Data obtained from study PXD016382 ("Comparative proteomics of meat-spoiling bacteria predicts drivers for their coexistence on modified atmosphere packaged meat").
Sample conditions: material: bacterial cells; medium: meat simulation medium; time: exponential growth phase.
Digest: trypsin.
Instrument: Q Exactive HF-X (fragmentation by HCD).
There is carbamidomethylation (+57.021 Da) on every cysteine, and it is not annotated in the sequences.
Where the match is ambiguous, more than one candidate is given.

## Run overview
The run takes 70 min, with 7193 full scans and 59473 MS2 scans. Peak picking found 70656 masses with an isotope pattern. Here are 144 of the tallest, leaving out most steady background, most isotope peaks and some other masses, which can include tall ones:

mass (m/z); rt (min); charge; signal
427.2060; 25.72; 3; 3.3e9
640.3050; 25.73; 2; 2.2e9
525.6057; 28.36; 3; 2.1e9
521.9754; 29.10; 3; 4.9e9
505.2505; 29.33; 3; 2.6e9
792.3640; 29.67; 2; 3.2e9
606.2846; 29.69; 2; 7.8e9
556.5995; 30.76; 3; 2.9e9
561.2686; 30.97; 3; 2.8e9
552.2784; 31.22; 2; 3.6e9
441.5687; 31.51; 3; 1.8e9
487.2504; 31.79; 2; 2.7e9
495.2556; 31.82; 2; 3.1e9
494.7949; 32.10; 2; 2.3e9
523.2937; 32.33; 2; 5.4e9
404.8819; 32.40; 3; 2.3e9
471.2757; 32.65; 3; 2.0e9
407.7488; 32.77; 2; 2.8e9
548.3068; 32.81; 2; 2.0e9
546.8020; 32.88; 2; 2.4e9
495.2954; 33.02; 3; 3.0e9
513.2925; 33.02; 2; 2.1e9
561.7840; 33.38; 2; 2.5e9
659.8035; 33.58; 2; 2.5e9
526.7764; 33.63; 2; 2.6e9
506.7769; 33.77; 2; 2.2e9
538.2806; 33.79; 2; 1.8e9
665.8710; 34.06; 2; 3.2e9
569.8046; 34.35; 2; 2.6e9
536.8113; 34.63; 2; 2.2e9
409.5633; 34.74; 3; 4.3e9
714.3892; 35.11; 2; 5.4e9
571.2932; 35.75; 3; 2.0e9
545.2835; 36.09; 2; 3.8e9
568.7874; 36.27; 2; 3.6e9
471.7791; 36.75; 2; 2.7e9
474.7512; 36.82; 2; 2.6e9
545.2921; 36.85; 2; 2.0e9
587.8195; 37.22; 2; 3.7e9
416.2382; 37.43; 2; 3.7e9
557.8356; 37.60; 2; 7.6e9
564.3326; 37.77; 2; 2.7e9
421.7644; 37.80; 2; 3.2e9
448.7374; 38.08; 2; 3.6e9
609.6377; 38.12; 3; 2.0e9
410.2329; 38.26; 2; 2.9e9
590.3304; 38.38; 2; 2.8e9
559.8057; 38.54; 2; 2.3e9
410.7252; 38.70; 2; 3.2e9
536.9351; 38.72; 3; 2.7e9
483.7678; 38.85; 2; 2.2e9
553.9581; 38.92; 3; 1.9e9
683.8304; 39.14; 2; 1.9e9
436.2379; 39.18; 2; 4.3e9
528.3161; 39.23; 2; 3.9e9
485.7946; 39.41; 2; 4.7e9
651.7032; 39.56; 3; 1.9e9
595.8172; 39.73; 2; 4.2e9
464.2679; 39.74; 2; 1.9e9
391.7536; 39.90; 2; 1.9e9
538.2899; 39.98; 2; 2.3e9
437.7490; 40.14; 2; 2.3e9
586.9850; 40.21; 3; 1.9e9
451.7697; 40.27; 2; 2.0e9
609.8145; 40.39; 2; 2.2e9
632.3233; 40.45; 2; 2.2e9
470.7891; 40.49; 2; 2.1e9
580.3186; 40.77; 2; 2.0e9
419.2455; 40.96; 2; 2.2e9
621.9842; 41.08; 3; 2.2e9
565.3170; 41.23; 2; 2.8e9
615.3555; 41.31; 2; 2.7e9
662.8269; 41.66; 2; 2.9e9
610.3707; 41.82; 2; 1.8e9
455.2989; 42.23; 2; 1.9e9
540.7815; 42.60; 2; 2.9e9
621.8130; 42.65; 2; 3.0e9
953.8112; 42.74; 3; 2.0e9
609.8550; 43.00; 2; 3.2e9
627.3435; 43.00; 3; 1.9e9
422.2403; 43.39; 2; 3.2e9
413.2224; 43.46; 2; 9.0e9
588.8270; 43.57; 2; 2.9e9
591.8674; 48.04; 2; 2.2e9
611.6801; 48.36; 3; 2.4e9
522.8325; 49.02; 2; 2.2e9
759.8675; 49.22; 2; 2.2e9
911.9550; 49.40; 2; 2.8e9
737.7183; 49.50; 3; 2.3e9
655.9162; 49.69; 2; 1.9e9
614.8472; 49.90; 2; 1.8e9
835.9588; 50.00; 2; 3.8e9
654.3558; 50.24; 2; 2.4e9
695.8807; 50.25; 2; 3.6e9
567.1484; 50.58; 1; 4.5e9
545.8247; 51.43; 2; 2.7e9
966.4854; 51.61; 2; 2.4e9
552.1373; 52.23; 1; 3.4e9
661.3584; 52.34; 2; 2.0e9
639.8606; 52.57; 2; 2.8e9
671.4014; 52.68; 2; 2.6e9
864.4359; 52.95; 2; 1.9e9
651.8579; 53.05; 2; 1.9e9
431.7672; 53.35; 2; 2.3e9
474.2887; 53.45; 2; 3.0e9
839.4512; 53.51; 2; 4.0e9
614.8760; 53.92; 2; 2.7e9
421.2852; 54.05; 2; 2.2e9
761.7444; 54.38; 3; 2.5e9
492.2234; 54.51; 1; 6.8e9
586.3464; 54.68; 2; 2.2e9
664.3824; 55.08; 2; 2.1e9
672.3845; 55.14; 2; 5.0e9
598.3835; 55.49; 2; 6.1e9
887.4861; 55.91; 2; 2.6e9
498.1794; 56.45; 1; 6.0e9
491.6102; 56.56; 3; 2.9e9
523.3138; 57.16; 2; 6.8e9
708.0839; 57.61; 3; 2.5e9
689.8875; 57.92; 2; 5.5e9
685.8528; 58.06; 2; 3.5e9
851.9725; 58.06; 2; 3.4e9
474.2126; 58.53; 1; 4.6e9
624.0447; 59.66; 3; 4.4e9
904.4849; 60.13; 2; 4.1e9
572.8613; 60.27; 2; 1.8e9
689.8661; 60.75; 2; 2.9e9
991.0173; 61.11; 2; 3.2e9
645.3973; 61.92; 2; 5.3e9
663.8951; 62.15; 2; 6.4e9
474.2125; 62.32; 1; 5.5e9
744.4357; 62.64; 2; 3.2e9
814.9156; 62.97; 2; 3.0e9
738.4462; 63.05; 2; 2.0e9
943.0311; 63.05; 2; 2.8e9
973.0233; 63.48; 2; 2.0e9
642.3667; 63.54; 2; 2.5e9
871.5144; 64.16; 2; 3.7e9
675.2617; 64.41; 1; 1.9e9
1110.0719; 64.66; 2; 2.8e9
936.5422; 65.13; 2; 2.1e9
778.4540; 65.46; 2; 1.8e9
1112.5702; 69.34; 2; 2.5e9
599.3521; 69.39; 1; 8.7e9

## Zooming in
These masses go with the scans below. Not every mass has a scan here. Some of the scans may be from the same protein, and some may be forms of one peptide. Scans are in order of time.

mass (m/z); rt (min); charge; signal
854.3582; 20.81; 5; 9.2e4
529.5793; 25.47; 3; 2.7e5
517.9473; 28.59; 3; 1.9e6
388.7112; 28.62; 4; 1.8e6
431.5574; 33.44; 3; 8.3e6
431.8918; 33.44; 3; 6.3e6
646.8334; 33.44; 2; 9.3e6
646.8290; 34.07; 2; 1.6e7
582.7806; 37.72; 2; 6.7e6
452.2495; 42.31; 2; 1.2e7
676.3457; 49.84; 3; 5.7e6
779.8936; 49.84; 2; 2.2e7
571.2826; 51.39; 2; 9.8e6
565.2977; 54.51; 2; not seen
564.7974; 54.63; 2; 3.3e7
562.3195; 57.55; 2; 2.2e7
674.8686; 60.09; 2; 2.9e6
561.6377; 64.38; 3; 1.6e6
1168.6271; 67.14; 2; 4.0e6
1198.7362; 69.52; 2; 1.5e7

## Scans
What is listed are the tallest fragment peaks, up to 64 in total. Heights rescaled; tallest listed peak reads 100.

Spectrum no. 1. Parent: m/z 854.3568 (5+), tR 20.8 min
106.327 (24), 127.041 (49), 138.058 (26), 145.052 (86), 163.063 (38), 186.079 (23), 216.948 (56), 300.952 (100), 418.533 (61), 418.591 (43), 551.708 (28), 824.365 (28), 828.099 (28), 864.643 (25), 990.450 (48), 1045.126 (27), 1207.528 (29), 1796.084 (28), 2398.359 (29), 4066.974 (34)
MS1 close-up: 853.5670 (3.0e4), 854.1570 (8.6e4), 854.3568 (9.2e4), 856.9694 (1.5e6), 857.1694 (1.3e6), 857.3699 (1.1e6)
Proposed peptide: no reliable match

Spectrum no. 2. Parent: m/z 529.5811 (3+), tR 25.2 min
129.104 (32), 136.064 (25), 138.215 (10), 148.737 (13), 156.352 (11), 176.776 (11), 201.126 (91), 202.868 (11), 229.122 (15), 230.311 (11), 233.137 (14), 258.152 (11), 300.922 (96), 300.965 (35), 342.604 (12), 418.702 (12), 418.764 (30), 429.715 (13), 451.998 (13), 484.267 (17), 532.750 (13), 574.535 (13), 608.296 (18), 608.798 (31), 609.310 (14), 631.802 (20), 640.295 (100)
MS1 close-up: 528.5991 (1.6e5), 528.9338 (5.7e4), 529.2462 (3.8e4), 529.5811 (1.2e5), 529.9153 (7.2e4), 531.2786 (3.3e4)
Proposed peptide: no peptide assigned

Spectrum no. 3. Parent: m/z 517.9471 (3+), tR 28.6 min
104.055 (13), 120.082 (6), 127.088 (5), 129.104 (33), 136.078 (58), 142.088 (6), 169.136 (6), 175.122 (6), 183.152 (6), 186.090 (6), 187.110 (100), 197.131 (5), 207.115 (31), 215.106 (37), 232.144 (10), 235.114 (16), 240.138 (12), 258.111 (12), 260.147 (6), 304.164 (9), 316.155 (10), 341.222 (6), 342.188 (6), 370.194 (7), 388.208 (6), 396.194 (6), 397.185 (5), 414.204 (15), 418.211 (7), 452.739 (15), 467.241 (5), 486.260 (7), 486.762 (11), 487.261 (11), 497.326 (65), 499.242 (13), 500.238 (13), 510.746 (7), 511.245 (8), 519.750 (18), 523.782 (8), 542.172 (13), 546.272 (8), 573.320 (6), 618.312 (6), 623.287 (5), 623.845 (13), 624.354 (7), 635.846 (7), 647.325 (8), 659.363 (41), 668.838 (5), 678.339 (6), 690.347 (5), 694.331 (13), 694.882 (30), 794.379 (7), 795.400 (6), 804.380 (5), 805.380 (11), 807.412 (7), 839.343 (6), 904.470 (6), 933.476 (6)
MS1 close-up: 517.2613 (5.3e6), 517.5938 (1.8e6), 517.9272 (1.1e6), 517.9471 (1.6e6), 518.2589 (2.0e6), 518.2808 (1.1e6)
Proposed peptide: YAATVLKDKEEER
Conf.: 0.99
Assignments: y1 (175.122); y2 (304.164); y5 (690.347); y6 (805.380); y7 (933.476); y7++ (467.241); y8++ (523.782); y9++ (573.320); y10++ (623.845); y11++ (659.363); y12++ (694.882); b2 (235.114); a2 (207.115); Imm-Y (136.078)
Apparently also in the isolation window: MPIAGGNTM(+15.99)K (2+), giving b3 (342.188); y6 (623.287); y7 (694.331); y8 (807.412); y9 (904.470)

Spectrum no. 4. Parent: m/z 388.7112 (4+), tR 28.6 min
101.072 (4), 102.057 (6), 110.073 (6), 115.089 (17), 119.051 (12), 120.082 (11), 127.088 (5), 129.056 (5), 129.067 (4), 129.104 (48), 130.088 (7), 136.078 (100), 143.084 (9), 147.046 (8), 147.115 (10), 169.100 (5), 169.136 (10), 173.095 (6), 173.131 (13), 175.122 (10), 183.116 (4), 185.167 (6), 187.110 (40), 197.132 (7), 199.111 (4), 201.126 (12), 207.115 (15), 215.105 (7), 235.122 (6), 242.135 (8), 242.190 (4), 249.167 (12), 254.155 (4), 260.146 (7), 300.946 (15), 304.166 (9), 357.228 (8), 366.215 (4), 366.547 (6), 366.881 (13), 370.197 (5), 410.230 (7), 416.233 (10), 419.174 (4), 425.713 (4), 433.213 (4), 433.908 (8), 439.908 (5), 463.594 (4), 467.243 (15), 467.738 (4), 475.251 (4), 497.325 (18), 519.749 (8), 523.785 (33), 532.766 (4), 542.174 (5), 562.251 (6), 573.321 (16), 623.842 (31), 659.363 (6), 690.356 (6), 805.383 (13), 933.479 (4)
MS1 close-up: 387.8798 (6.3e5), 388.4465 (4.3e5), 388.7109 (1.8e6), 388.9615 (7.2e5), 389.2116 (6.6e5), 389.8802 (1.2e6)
The same neutral mass as scan 3, at another charge and at about the same time. Recurring here: scan 3's y5, y6, y7, y7++, y8++, y9++, y10++ and y11++.
Proposed peptide: YAATVLKDKEEER
Conf.: 0.99
Assignments: y1 (175.122); y2 (304.166); y3 (433.213); y4 (562.251); y5 (690.356); y6 (805.383); y7 (933.479); y7++ (467.243); y8++ (523.785); y9++ (573.321); y10++ (623.842); y10+++ (416.233); y11++ (659.363); y11+++ (439.908); y12+++ (463.594); a2 (207.115); Imm-E (102.057); Imm-Y (136.078)

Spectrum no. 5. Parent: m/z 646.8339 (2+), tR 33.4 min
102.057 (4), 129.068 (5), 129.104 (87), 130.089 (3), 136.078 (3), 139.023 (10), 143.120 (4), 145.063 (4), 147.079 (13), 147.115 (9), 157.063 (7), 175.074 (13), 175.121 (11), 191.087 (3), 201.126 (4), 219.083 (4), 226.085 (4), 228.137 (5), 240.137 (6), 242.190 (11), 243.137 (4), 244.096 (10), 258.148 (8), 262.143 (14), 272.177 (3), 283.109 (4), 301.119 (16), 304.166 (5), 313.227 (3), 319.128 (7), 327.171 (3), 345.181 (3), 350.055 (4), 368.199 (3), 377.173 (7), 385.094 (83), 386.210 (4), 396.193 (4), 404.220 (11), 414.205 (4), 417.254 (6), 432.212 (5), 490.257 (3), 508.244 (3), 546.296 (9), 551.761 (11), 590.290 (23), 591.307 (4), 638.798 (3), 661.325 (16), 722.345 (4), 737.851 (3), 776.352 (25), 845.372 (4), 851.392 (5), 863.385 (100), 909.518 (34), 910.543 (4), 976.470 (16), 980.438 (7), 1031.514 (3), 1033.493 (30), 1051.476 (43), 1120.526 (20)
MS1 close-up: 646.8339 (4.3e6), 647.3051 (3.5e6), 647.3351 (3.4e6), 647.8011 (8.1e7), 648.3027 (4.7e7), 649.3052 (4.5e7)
Proposed peptide: IKAEEMTIDDK
Conf.: 0.99
Assignments: y1 (147.115); y2 (262.143); y3 (377.173); y4 (490.257); y5 (591.307); y6 (722.345); y7 (851.392); y8 (980.438); y9 (1051.476); y10++ (590.290); b2 (242.190); b3 (313.227); b9 (1031.514); y1-H2O (129.104); y1-NH3 (130.089); Imm-E (102.057)
Apparently also in the isolation window: SSSGLSDDEIER (2+), giving b2 (175.074); y1 (175.121); y2 (304.166); b4 (319.128); y3 (417.254); b5 (432.212); y4 (546.296); y5 (661.325); y6 (776.352); y7 (863.385); y8 (976.470); y9 (1033.493); y10 (1120.526)

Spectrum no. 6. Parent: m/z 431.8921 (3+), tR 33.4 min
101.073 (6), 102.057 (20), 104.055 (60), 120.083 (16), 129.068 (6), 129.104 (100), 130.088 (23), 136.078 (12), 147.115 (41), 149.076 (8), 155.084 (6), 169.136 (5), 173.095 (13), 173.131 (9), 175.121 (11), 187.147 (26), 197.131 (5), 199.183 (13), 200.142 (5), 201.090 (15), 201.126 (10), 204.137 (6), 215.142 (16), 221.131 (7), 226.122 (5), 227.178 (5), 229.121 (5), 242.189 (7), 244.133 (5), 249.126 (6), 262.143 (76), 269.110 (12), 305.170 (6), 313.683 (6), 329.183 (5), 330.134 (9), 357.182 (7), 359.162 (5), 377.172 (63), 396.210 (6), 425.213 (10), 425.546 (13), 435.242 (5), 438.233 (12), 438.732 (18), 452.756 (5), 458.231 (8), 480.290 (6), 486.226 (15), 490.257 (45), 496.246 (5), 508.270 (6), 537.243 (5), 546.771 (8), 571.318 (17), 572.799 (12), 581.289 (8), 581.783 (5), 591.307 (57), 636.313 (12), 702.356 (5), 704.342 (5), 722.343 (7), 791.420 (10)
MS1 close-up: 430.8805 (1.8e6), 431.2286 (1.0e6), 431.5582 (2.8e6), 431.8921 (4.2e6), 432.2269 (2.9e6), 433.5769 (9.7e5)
Proposed peptide: IKAEEMTIDDK via the M+1 peak
Conf.: 0.99
Assignments: y1 (147.115); y2 (262.143); y3 (377.172); y4 (490.257); y5 (591.307); y6 (722.343); b2 (242.189); b5 (571.318); b6 (702.356); y1-H2O (129.104); y1-NH3 (130.088); y2-H2O (244.133); y3-H2O (359.162); y6-H2O (704.342); y10-H2O++ (581.289); internal-AE-CO (173.095); internal-TI-CO (187.147); internal-TI-H2O (197.131); internal-KA (200.142); internal-AE (201.090); internal-ID-CO (201.126); internal-TI (215.142); internal-ID (229.121); internal-AEE (330.134); internal-KAEE (458.231); Imm-E (102.057); Imm-M (104.055)

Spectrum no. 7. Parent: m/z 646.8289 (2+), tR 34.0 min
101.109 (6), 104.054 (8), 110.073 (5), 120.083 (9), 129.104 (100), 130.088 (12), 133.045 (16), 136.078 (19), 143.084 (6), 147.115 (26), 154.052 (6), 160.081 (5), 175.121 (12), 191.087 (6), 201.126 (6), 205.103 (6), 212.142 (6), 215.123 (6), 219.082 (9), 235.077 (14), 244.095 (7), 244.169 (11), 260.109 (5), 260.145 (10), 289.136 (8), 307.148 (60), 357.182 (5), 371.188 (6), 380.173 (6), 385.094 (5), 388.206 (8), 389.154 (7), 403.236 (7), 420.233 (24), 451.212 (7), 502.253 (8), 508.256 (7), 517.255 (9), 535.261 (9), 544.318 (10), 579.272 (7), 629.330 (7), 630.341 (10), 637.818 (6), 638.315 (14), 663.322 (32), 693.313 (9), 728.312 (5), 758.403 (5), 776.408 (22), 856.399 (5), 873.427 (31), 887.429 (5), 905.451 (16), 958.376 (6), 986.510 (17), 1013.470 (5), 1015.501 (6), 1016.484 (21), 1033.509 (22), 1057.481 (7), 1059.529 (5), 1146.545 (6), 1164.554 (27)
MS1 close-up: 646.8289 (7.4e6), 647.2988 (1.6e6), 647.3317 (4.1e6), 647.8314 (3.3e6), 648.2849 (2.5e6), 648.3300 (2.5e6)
Proposed peptide: KMQELGADICK
Conf.: 0.99
Assignments: y1 (147.115); y2 (307.148); y3 (420.233); y4 (535.261); y6 (663.322); y7 (776.408); y8 (905.451); y9 (1033.509); y9++ (517.255); y10 (1164.554); b2 (260.145); b3 (388.206); b5 (630.341); b7 (758.403); b8 (873.427); b9 (986.510); b10 (1146.545); y1-H2O (129.104); y1-NH3 (130.088); y2-H2O (289.136); y9-H2O (1015.501); y9-NH3 (1016.484); y9-H2O++ (508.256); b7-NH3++ (371.188); b8-NH3 (856.399); a1 (101.109); parent-H2O++ (637.818); parent-NH3++ (638.315); internal-GAD (244.095); internal-MQ (260.109); internal-LGAD (357.182); internal-MQE (389.154); Imm-M (104.054); Imm-C(cam) (133.045)

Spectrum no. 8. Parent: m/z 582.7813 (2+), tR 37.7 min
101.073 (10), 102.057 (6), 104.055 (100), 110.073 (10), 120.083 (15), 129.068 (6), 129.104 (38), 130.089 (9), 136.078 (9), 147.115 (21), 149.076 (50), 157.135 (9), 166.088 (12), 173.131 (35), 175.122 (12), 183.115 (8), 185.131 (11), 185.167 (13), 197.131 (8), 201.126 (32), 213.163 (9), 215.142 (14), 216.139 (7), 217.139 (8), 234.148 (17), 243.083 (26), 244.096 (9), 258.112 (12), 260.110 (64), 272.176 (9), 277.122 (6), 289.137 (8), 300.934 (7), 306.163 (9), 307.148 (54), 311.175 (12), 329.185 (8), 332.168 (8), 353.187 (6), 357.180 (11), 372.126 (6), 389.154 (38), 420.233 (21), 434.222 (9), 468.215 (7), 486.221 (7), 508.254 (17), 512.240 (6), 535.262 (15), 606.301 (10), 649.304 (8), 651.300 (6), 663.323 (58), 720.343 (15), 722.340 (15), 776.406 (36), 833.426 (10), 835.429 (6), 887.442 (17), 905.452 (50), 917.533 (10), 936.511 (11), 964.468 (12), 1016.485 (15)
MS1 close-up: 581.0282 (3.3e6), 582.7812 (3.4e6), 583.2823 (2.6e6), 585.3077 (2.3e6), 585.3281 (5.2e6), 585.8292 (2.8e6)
Compared with scan 7, the neutral mass is about 128.10 Da lighter. Shared peaks include that scan's y1, y2, y3, y4, y6, y7 and y8. Moved by the same mass: scan 7's b3 to 260.110 (b2 here).
Proposed peptide: MQELGADICK
Conf.: 0.99
Assignments: y1 (147.115); y2 (307.148); y3 (420.233); y4 (535.262); y5 (606.301); y6 (663.323); y6++ (332.168); y7 (776.406); y8 (905.452); b2 (260.110); b3 (389.154); y1-H2O (129.104); y1-NH3 (130.089); y2-H2O (289.137); y8-H2O (887.442); y9-NH3 (1016.485); y9-H2O++ (508.254); b2-NH3 (243.083); b3-NH3 (372.126); internal-GA (129.068); internal-GAD (244.096); internal-QE (258.112); internal-LGAD (357.180); Imm-Q (101.073); Imm-E (102.057); Imm-M (104.055)

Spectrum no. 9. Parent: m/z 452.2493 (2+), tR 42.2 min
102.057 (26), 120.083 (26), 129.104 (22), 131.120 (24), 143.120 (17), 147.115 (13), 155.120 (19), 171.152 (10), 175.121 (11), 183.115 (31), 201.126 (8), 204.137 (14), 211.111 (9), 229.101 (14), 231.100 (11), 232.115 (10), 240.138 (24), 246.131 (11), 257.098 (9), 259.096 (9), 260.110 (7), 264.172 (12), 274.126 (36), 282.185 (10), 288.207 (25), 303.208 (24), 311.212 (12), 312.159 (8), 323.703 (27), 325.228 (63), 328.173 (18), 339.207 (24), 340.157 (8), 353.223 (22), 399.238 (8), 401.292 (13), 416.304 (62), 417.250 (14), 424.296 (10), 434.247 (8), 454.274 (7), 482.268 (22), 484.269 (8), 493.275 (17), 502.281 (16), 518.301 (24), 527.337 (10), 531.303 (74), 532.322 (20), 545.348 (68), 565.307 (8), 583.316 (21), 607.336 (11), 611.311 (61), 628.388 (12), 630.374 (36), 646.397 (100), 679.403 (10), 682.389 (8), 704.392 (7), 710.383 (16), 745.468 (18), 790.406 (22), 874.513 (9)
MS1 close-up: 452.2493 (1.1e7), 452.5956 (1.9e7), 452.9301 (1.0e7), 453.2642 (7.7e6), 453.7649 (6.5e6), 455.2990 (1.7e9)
Proposed peptide: ICVPMVGK
Conf.: 0.99
Assignments: y1 (147.115); y2 (204.137); y3 (303.208); y4 (434.247); y5 (531.303); y6 (630.374); y7 (790.406); b2 (274.126); y1-H2O (129.104); a2 (246.131)

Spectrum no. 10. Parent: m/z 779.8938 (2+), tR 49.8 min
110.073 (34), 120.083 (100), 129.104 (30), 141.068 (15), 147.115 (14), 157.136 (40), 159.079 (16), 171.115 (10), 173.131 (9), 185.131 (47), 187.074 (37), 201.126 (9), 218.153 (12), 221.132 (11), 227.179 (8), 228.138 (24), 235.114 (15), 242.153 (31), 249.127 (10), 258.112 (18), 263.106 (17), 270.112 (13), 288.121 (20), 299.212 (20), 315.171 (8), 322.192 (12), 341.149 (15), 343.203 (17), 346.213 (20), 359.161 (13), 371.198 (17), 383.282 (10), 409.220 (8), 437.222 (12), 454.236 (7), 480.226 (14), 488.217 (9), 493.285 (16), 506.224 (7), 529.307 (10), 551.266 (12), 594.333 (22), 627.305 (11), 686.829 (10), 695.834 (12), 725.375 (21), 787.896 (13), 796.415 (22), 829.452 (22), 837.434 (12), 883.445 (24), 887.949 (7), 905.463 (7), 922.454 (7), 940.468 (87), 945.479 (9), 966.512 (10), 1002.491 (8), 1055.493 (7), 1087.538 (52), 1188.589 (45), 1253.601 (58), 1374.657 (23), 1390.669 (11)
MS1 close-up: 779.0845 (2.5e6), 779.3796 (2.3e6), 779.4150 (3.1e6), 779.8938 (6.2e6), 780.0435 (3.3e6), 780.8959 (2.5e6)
Proposed peptide: IAGETFGSAMTFGAAK
Conf.: 0.90
Lower-ranked matches: LAGETFGSAMTFGAAK (0.10)
The I/L forms fit the peaks equally well.
Assignments under the best match: y1 (147.115); y2 (218.153); y4 (346.213); y5 (493.285); y6 (594.333); y7 (725.375); y8 (796.415); y9 (883.445); y10 (940.468); y11 (1087.538); y12 (1188.589); y14 (1374.657); b2 (185.131); b3 (242.153); b4 (371.198); y1-H2O (129.104); y2-NH3 (201.126); y10-H2O (922.454); b5-H2O (454.236); a2 (157.136); a4 (343.203); internal-SA-H2O (141.068); internal-SA (159.079); internal-GE (187.074); internal-TF-CO (221.132); internal-TF (249.127); internal-AGE (258.112); internal-GET-H2O (270.112); internal-GET (288.121); internal-AGET (359.161); Imm-F (120.083)

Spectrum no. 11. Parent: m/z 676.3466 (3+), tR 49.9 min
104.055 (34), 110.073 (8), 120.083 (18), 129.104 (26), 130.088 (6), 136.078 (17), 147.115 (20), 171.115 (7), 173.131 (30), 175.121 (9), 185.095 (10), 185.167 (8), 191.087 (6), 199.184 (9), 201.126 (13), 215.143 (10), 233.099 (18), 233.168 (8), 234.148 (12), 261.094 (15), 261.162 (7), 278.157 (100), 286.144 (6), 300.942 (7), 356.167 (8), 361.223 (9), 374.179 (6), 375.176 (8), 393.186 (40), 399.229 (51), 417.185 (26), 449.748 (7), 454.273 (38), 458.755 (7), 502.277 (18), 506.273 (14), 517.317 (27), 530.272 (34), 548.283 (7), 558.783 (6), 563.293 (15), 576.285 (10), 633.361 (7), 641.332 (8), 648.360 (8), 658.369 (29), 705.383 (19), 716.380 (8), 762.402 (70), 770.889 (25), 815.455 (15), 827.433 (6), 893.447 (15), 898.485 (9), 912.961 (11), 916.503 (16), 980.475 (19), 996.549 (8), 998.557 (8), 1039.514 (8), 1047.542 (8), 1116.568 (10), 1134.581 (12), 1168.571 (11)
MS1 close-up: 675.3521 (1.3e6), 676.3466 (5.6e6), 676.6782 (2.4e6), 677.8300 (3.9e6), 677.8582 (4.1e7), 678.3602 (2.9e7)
Proposed peptide: YADRPIVTMSMGGMGVVSR
Conf.: 0.99
Assignments: y1 (175.121); y3 (361.223); y5 (517.317); y6 (648.360); y7 (705.383); y8 (762.402); y9 (893.447); y10 (980.475); b6 (716.380); b7 (815.455); b8 (916.503); b8++ (458.755); b9 (1047.542); b10 (1134.581); b7-H2O++ (399.229); b8-H2O (898.485); b8-H2O++ (449.748); b10-H2O (1116.568); b10-H2O++ (558.783); Imm-M (104.055); Imm-Y (136.078)

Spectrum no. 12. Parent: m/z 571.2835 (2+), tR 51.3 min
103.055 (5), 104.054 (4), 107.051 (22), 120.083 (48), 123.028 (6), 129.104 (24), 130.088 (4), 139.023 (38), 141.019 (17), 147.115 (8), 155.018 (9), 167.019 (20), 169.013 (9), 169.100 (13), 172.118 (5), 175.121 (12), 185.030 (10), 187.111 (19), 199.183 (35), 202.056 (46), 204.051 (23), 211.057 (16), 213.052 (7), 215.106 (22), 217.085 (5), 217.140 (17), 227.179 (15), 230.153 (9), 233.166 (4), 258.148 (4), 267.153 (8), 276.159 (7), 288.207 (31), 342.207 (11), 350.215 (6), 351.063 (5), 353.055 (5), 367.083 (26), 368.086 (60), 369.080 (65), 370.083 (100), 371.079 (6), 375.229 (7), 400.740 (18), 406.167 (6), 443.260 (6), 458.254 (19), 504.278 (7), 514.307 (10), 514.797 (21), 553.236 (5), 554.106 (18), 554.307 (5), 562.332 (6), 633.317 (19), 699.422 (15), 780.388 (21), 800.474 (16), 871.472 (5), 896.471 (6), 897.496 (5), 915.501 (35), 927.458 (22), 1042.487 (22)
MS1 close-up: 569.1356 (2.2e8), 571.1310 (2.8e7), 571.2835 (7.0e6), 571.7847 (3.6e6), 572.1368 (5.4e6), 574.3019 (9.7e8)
Proposed peptide: VDFFEEVEK
Conf.: 0.99
Assignments: y1 (147.115); y2 (276.159); y3 (375.229); y4 (504.278); y5 (633.317); y6 (780.388); y7 (927.458); y8 (1042.487); b2 (215.106); y1-H2O (129.104); y1-NH3 (130.088); y2-H2O (258.148); a2 (187.111); Imm-F (120.083)

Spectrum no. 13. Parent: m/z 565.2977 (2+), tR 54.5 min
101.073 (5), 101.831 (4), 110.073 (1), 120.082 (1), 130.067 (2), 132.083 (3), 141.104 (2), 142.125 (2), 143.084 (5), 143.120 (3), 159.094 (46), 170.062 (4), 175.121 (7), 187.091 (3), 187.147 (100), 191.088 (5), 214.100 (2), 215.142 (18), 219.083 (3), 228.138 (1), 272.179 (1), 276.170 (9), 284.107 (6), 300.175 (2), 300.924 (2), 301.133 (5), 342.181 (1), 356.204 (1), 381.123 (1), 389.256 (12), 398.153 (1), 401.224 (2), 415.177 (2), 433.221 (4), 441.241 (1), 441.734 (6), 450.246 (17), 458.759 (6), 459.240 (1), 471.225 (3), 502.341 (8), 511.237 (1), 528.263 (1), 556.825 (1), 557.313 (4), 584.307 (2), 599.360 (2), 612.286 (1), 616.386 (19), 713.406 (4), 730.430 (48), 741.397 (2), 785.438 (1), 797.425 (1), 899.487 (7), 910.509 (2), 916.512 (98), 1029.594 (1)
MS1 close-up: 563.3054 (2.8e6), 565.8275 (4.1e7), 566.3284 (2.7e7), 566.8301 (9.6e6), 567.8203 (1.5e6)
Proposed peptide: SMLNVLHDSI via the M+1 peak
Conf.: 0.50
Lower-ranked matches: anything else (0.50)
Assignments: y4 (471.225); y5 (584.307); y7 (797.425); y8 (910.509); b2 (219.083); a2 (191.088); Imm-H (110.073)

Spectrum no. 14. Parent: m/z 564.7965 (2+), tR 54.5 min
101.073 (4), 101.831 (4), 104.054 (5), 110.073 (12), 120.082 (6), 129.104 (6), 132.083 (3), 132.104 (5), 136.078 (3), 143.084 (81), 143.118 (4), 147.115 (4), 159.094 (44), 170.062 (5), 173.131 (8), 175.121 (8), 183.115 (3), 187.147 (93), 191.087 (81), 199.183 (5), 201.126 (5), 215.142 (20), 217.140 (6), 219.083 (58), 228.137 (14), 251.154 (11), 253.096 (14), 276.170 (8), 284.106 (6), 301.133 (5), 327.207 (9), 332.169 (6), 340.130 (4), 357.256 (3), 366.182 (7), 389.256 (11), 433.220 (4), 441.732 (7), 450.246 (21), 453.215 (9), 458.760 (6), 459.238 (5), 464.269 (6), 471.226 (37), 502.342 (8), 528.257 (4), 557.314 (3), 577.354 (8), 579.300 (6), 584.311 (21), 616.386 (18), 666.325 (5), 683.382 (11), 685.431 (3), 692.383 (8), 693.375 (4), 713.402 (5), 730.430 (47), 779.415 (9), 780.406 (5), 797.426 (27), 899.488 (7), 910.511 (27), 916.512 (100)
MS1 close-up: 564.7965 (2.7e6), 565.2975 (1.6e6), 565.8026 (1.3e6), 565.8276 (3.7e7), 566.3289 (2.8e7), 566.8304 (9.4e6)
Proposed peptide: SMLNVLHDSI
Conf.: 0.99
Assignments: y1 (132.104); y4 (471.226); y5 (584.311); y6 (683.382); y7 (797.426); y8 (910.511); b2 (219.083); b3 (332.169); y2-H2O (201.126); y4-H2O (453.215); y7-H2O (779.415); y7-NH3 (780.406); b5-NH3 (528.257); a2 (191.087); internal-LNV (327.207); internal-HDS (340.130); internal-LHD (366.182); internal-NVLH (464.269); Imm-M (104.054); Imm-H (110.073)

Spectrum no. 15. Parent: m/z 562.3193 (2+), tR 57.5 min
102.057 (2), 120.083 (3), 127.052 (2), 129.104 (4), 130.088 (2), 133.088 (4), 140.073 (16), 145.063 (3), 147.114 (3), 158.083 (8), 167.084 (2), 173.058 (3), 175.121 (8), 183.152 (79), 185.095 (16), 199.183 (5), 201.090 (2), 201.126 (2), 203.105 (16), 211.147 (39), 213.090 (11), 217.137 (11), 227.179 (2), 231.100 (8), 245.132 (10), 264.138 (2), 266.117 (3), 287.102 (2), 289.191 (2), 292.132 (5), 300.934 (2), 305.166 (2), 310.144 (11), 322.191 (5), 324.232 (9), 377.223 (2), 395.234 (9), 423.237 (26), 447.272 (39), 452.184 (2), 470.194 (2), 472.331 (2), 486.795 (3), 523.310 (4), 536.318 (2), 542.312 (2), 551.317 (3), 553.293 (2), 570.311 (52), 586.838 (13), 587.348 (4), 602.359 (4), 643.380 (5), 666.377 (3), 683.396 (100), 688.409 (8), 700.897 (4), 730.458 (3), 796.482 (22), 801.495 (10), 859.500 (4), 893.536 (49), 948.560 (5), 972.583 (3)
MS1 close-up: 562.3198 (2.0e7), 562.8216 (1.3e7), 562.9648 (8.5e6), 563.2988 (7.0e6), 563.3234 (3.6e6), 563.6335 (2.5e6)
Proposed peptide: ETPILFTFR
Conf.: 0.99
Assignments: y1 (175.121); y2 (322.191); y3 (423.237); y4 (570.311); y5 (683.396); y6 (796.482); y7 (893.536); y7++ (447.272); b2 (231.100); y2-NH3 (305.166); b2-H2O (213.090); b3-H2O (310.144); b5-H2O (536.318); a1 (102.057); a2 (203.105); internal-PI-CO (183.152); internal-IL-CO (199.183); internal-PI (211.147); internal-IL (227.179); internal-PIL (324.232); Imm-F (120.083)
Apparently also in the isolation window: DGNDLAEIEKAIEAAK (3+), giving y1 (147.114); b2 (173.058); b3 (287.102); y3 (289.191); y6 (602.359); y7 (730.458); y8 (859.500); y9 (972.583)

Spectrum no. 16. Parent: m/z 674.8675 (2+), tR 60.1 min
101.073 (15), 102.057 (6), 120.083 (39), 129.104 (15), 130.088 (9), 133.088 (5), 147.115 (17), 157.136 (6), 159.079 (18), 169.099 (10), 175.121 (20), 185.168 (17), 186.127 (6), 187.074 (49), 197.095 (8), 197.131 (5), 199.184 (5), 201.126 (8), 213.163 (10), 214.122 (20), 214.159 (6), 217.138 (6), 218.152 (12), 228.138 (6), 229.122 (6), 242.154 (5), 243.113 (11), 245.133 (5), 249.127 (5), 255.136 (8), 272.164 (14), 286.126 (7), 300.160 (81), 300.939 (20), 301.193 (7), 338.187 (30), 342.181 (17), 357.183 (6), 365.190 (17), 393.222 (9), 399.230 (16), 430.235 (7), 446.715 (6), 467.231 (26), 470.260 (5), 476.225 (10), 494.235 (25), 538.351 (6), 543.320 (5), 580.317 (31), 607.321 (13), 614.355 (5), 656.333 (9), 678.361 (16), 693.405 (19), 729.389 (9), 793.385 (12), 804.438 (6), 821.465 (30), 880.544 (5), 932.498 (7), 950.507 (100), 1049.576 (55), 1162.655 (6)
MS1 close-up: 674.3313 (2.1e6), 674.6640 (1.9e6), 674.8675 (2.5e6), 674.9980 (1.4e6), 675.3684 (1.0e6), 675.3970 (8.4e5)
Proposed peptide: DALVEQLLEYR
Conf.: 0.99
Assignments: y1 (175.121); y2 (338.187); y3 (467.231); y4 (580.317); y5 (693.405); y6 (821.465); y7 (950.507); y8 (1049.576); y9 (1162.655); b2 (187.074); b3 (300.160); b4 (399.230); b6 (656.333); y6-NH3 (804.438); y7-H2O (932.498); a2 (159.079); a3 (272.164); internal-LV-CO (185.168); internal-VE-CO (201.126); internal-LV (213.163); internal-QL-CO (214.159); internal-VE (229.122); internal-QL (242.154); internal-VEQ (357.183); Imm-Q (101.073); Imm-E (102.057)

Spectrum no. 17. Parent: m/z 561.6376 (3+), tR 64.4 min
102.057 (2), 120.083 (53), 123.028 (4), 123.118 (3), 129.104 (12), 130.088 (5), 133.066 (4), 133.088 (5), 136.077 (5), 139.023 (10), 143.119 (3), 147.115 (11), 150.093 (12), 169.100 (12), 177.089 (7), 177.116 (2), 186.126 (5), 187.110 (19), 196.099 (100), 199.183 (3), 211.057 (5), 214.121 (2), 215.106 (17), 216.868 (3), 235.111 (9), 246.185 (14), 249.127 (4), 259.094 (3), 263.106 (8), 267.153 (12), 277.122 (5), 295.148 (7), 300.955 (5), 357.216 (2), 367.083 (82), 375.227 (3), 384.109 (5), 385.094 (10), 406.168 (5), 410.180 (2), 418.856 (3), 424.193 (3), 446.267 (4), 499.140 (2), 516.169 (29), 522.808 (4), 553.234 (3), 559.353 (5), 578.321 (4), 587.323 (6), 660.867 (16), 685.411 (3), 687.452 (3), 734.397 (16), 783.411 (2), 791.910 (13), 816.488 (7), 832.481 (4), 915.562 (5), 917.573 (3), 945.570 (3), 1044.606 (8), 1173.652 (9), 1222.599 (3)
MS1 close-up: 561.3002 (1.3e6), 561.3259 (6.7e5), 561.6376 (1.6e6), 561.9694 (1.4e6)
Proposed peptide: VDFFEEVEKLAEVK via the M+1 peak
Conf.: 0.99
Assignments: y1 (147.115); y2 (246.185); y3 (375.227); y4 (446.267); y5 (559.353); y6 (687.452); y7 (816.488); y8 (915.562); y9 (1044.606); y9++ (522.808); y10 (1173.652); y10++ (587.323); y11++ (660.867); y12++ (734.397); y13++ (791.910); b2 (215.106); y1-H2O (129.104); y1-NH3 (130.088); y3-H2O (357.216); y10-H2O++ (578.321); y13-NH3++ (783.411); a2 (187.110); internal-FEE (406.168); internal-DFF (410.180); internal-FFE (424.193); internal-FFEE (553.234); Imm-E (102.057); Imm-F (120.083)

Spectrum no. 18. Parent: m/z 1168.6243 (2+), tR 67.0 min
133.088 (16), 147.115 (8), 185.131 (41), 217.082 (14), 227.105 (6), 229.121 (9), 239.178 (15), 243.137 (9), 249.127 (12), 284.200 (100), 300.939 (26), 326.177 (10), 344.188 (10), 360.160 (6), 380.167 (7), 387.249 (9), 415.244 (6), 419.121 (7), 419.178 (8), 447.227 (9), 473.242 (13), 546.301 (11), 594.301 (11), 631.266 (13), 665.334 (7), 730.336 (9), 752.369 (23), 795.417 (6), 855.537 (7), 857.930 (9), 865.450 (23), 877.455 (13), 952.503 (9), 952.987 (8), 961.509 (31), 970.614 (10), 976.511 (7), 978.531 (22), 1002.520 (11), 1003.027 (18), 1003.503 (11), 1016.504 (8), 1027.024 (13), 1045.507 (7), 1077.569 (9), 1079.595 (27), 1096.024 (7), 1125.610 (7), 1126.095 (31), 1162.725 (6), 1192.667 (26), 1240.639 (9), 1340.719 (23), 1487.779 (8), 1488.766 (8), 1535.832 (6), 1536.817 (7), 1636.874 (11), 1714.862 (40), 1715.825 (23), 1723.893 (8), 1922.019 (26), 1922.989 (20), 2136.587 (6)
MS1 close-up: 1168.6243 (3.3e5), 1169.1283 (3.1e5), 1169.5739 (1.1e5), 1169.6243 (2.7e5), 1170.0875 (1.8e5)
Proposed peptide: IAVMPTSTEDVLTLLSATNTMK
Conf.: 0.99
Assignments: y1 (147.115); y5 (594.301); y6 (665.334); y7 (752.369); y8 (865.450); y9 (978.531); y10 (1079.595); y11 (1192.667); y14 (1535.832); y15 (1636.874); y16 (1723.893); y18 (1922.019); y18++ (961.509); y19++ (1027.024); b2 (185.131); b3 (284.200); b4 (415.244); b10 (1045.507); y18-H2O++ (952.503); y18-NH3++ (952.987); b13-H2O (1340.719); a4 (387.249); internal-PTSTED (631.266)

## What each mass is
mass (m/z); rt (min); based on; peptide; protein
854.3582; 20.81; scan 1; unknown; -
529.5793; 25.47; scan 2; unknown; -
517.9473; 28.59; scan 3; YAATVLKDKEEER; scpA
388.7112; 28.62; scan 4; YAATVLKDKEEER; scpA
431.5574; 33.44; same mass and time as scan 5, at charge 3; IKAEEMTIDDK; scpA
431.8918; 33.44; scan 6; IKAEEMTIDDK via the M+1 peak; scpA
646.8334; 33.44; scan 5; IKAEEMTIDDK; scpA
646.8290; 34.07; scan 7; KMQELGADICK; aroD
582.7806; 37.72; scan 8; MQELGADICK; aroD
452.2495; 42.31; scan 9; ICVPMVGK; aroD
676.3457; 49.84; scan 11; YADRPIVTMSMGGMGVVSR; aroD
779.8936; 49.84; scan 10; IAGETFGSAMTFGAAK; aroD
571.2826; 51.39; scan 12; VDFFEEVEK; aroD
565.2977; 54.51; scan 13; SMLNVLHDSI via the M+1 peak (uncertain); aroD, if the peptide is right
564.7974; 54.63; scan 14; SMLNVLHDSI; aroD
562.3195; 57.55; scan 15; ETPILFTFR; aroD
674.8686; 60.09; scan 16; DALVEQLLEYR; scpA
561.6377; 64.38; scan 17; VDFFEEVEKLAEVK via the M+1 peak; aroD
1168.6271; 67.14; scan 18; IAVMPTSTEDVLTLLSATNTMK; aroD
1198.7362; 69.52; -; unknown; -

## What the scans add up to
- Scans 3, 4, 5, 6 and 16: 3 peptides of Segregation and condensation protein A (scpA, A0A2R8A0G0). These scans cover residues 98-108, 112-124 and 175-185 of its 260 residues.
- Scans 7, 8, 9, 10, 11, 12, 14, 15, 17 and 18: 10 peptides of 3-dehydroquinate dehydratase (aroD, A0AAW8RCQ5). These scans cover residues 18-25, 49-62, 74-82, 160-192, 195-229 and 244-253 of its 253 residues. Scan 13 may belong here too.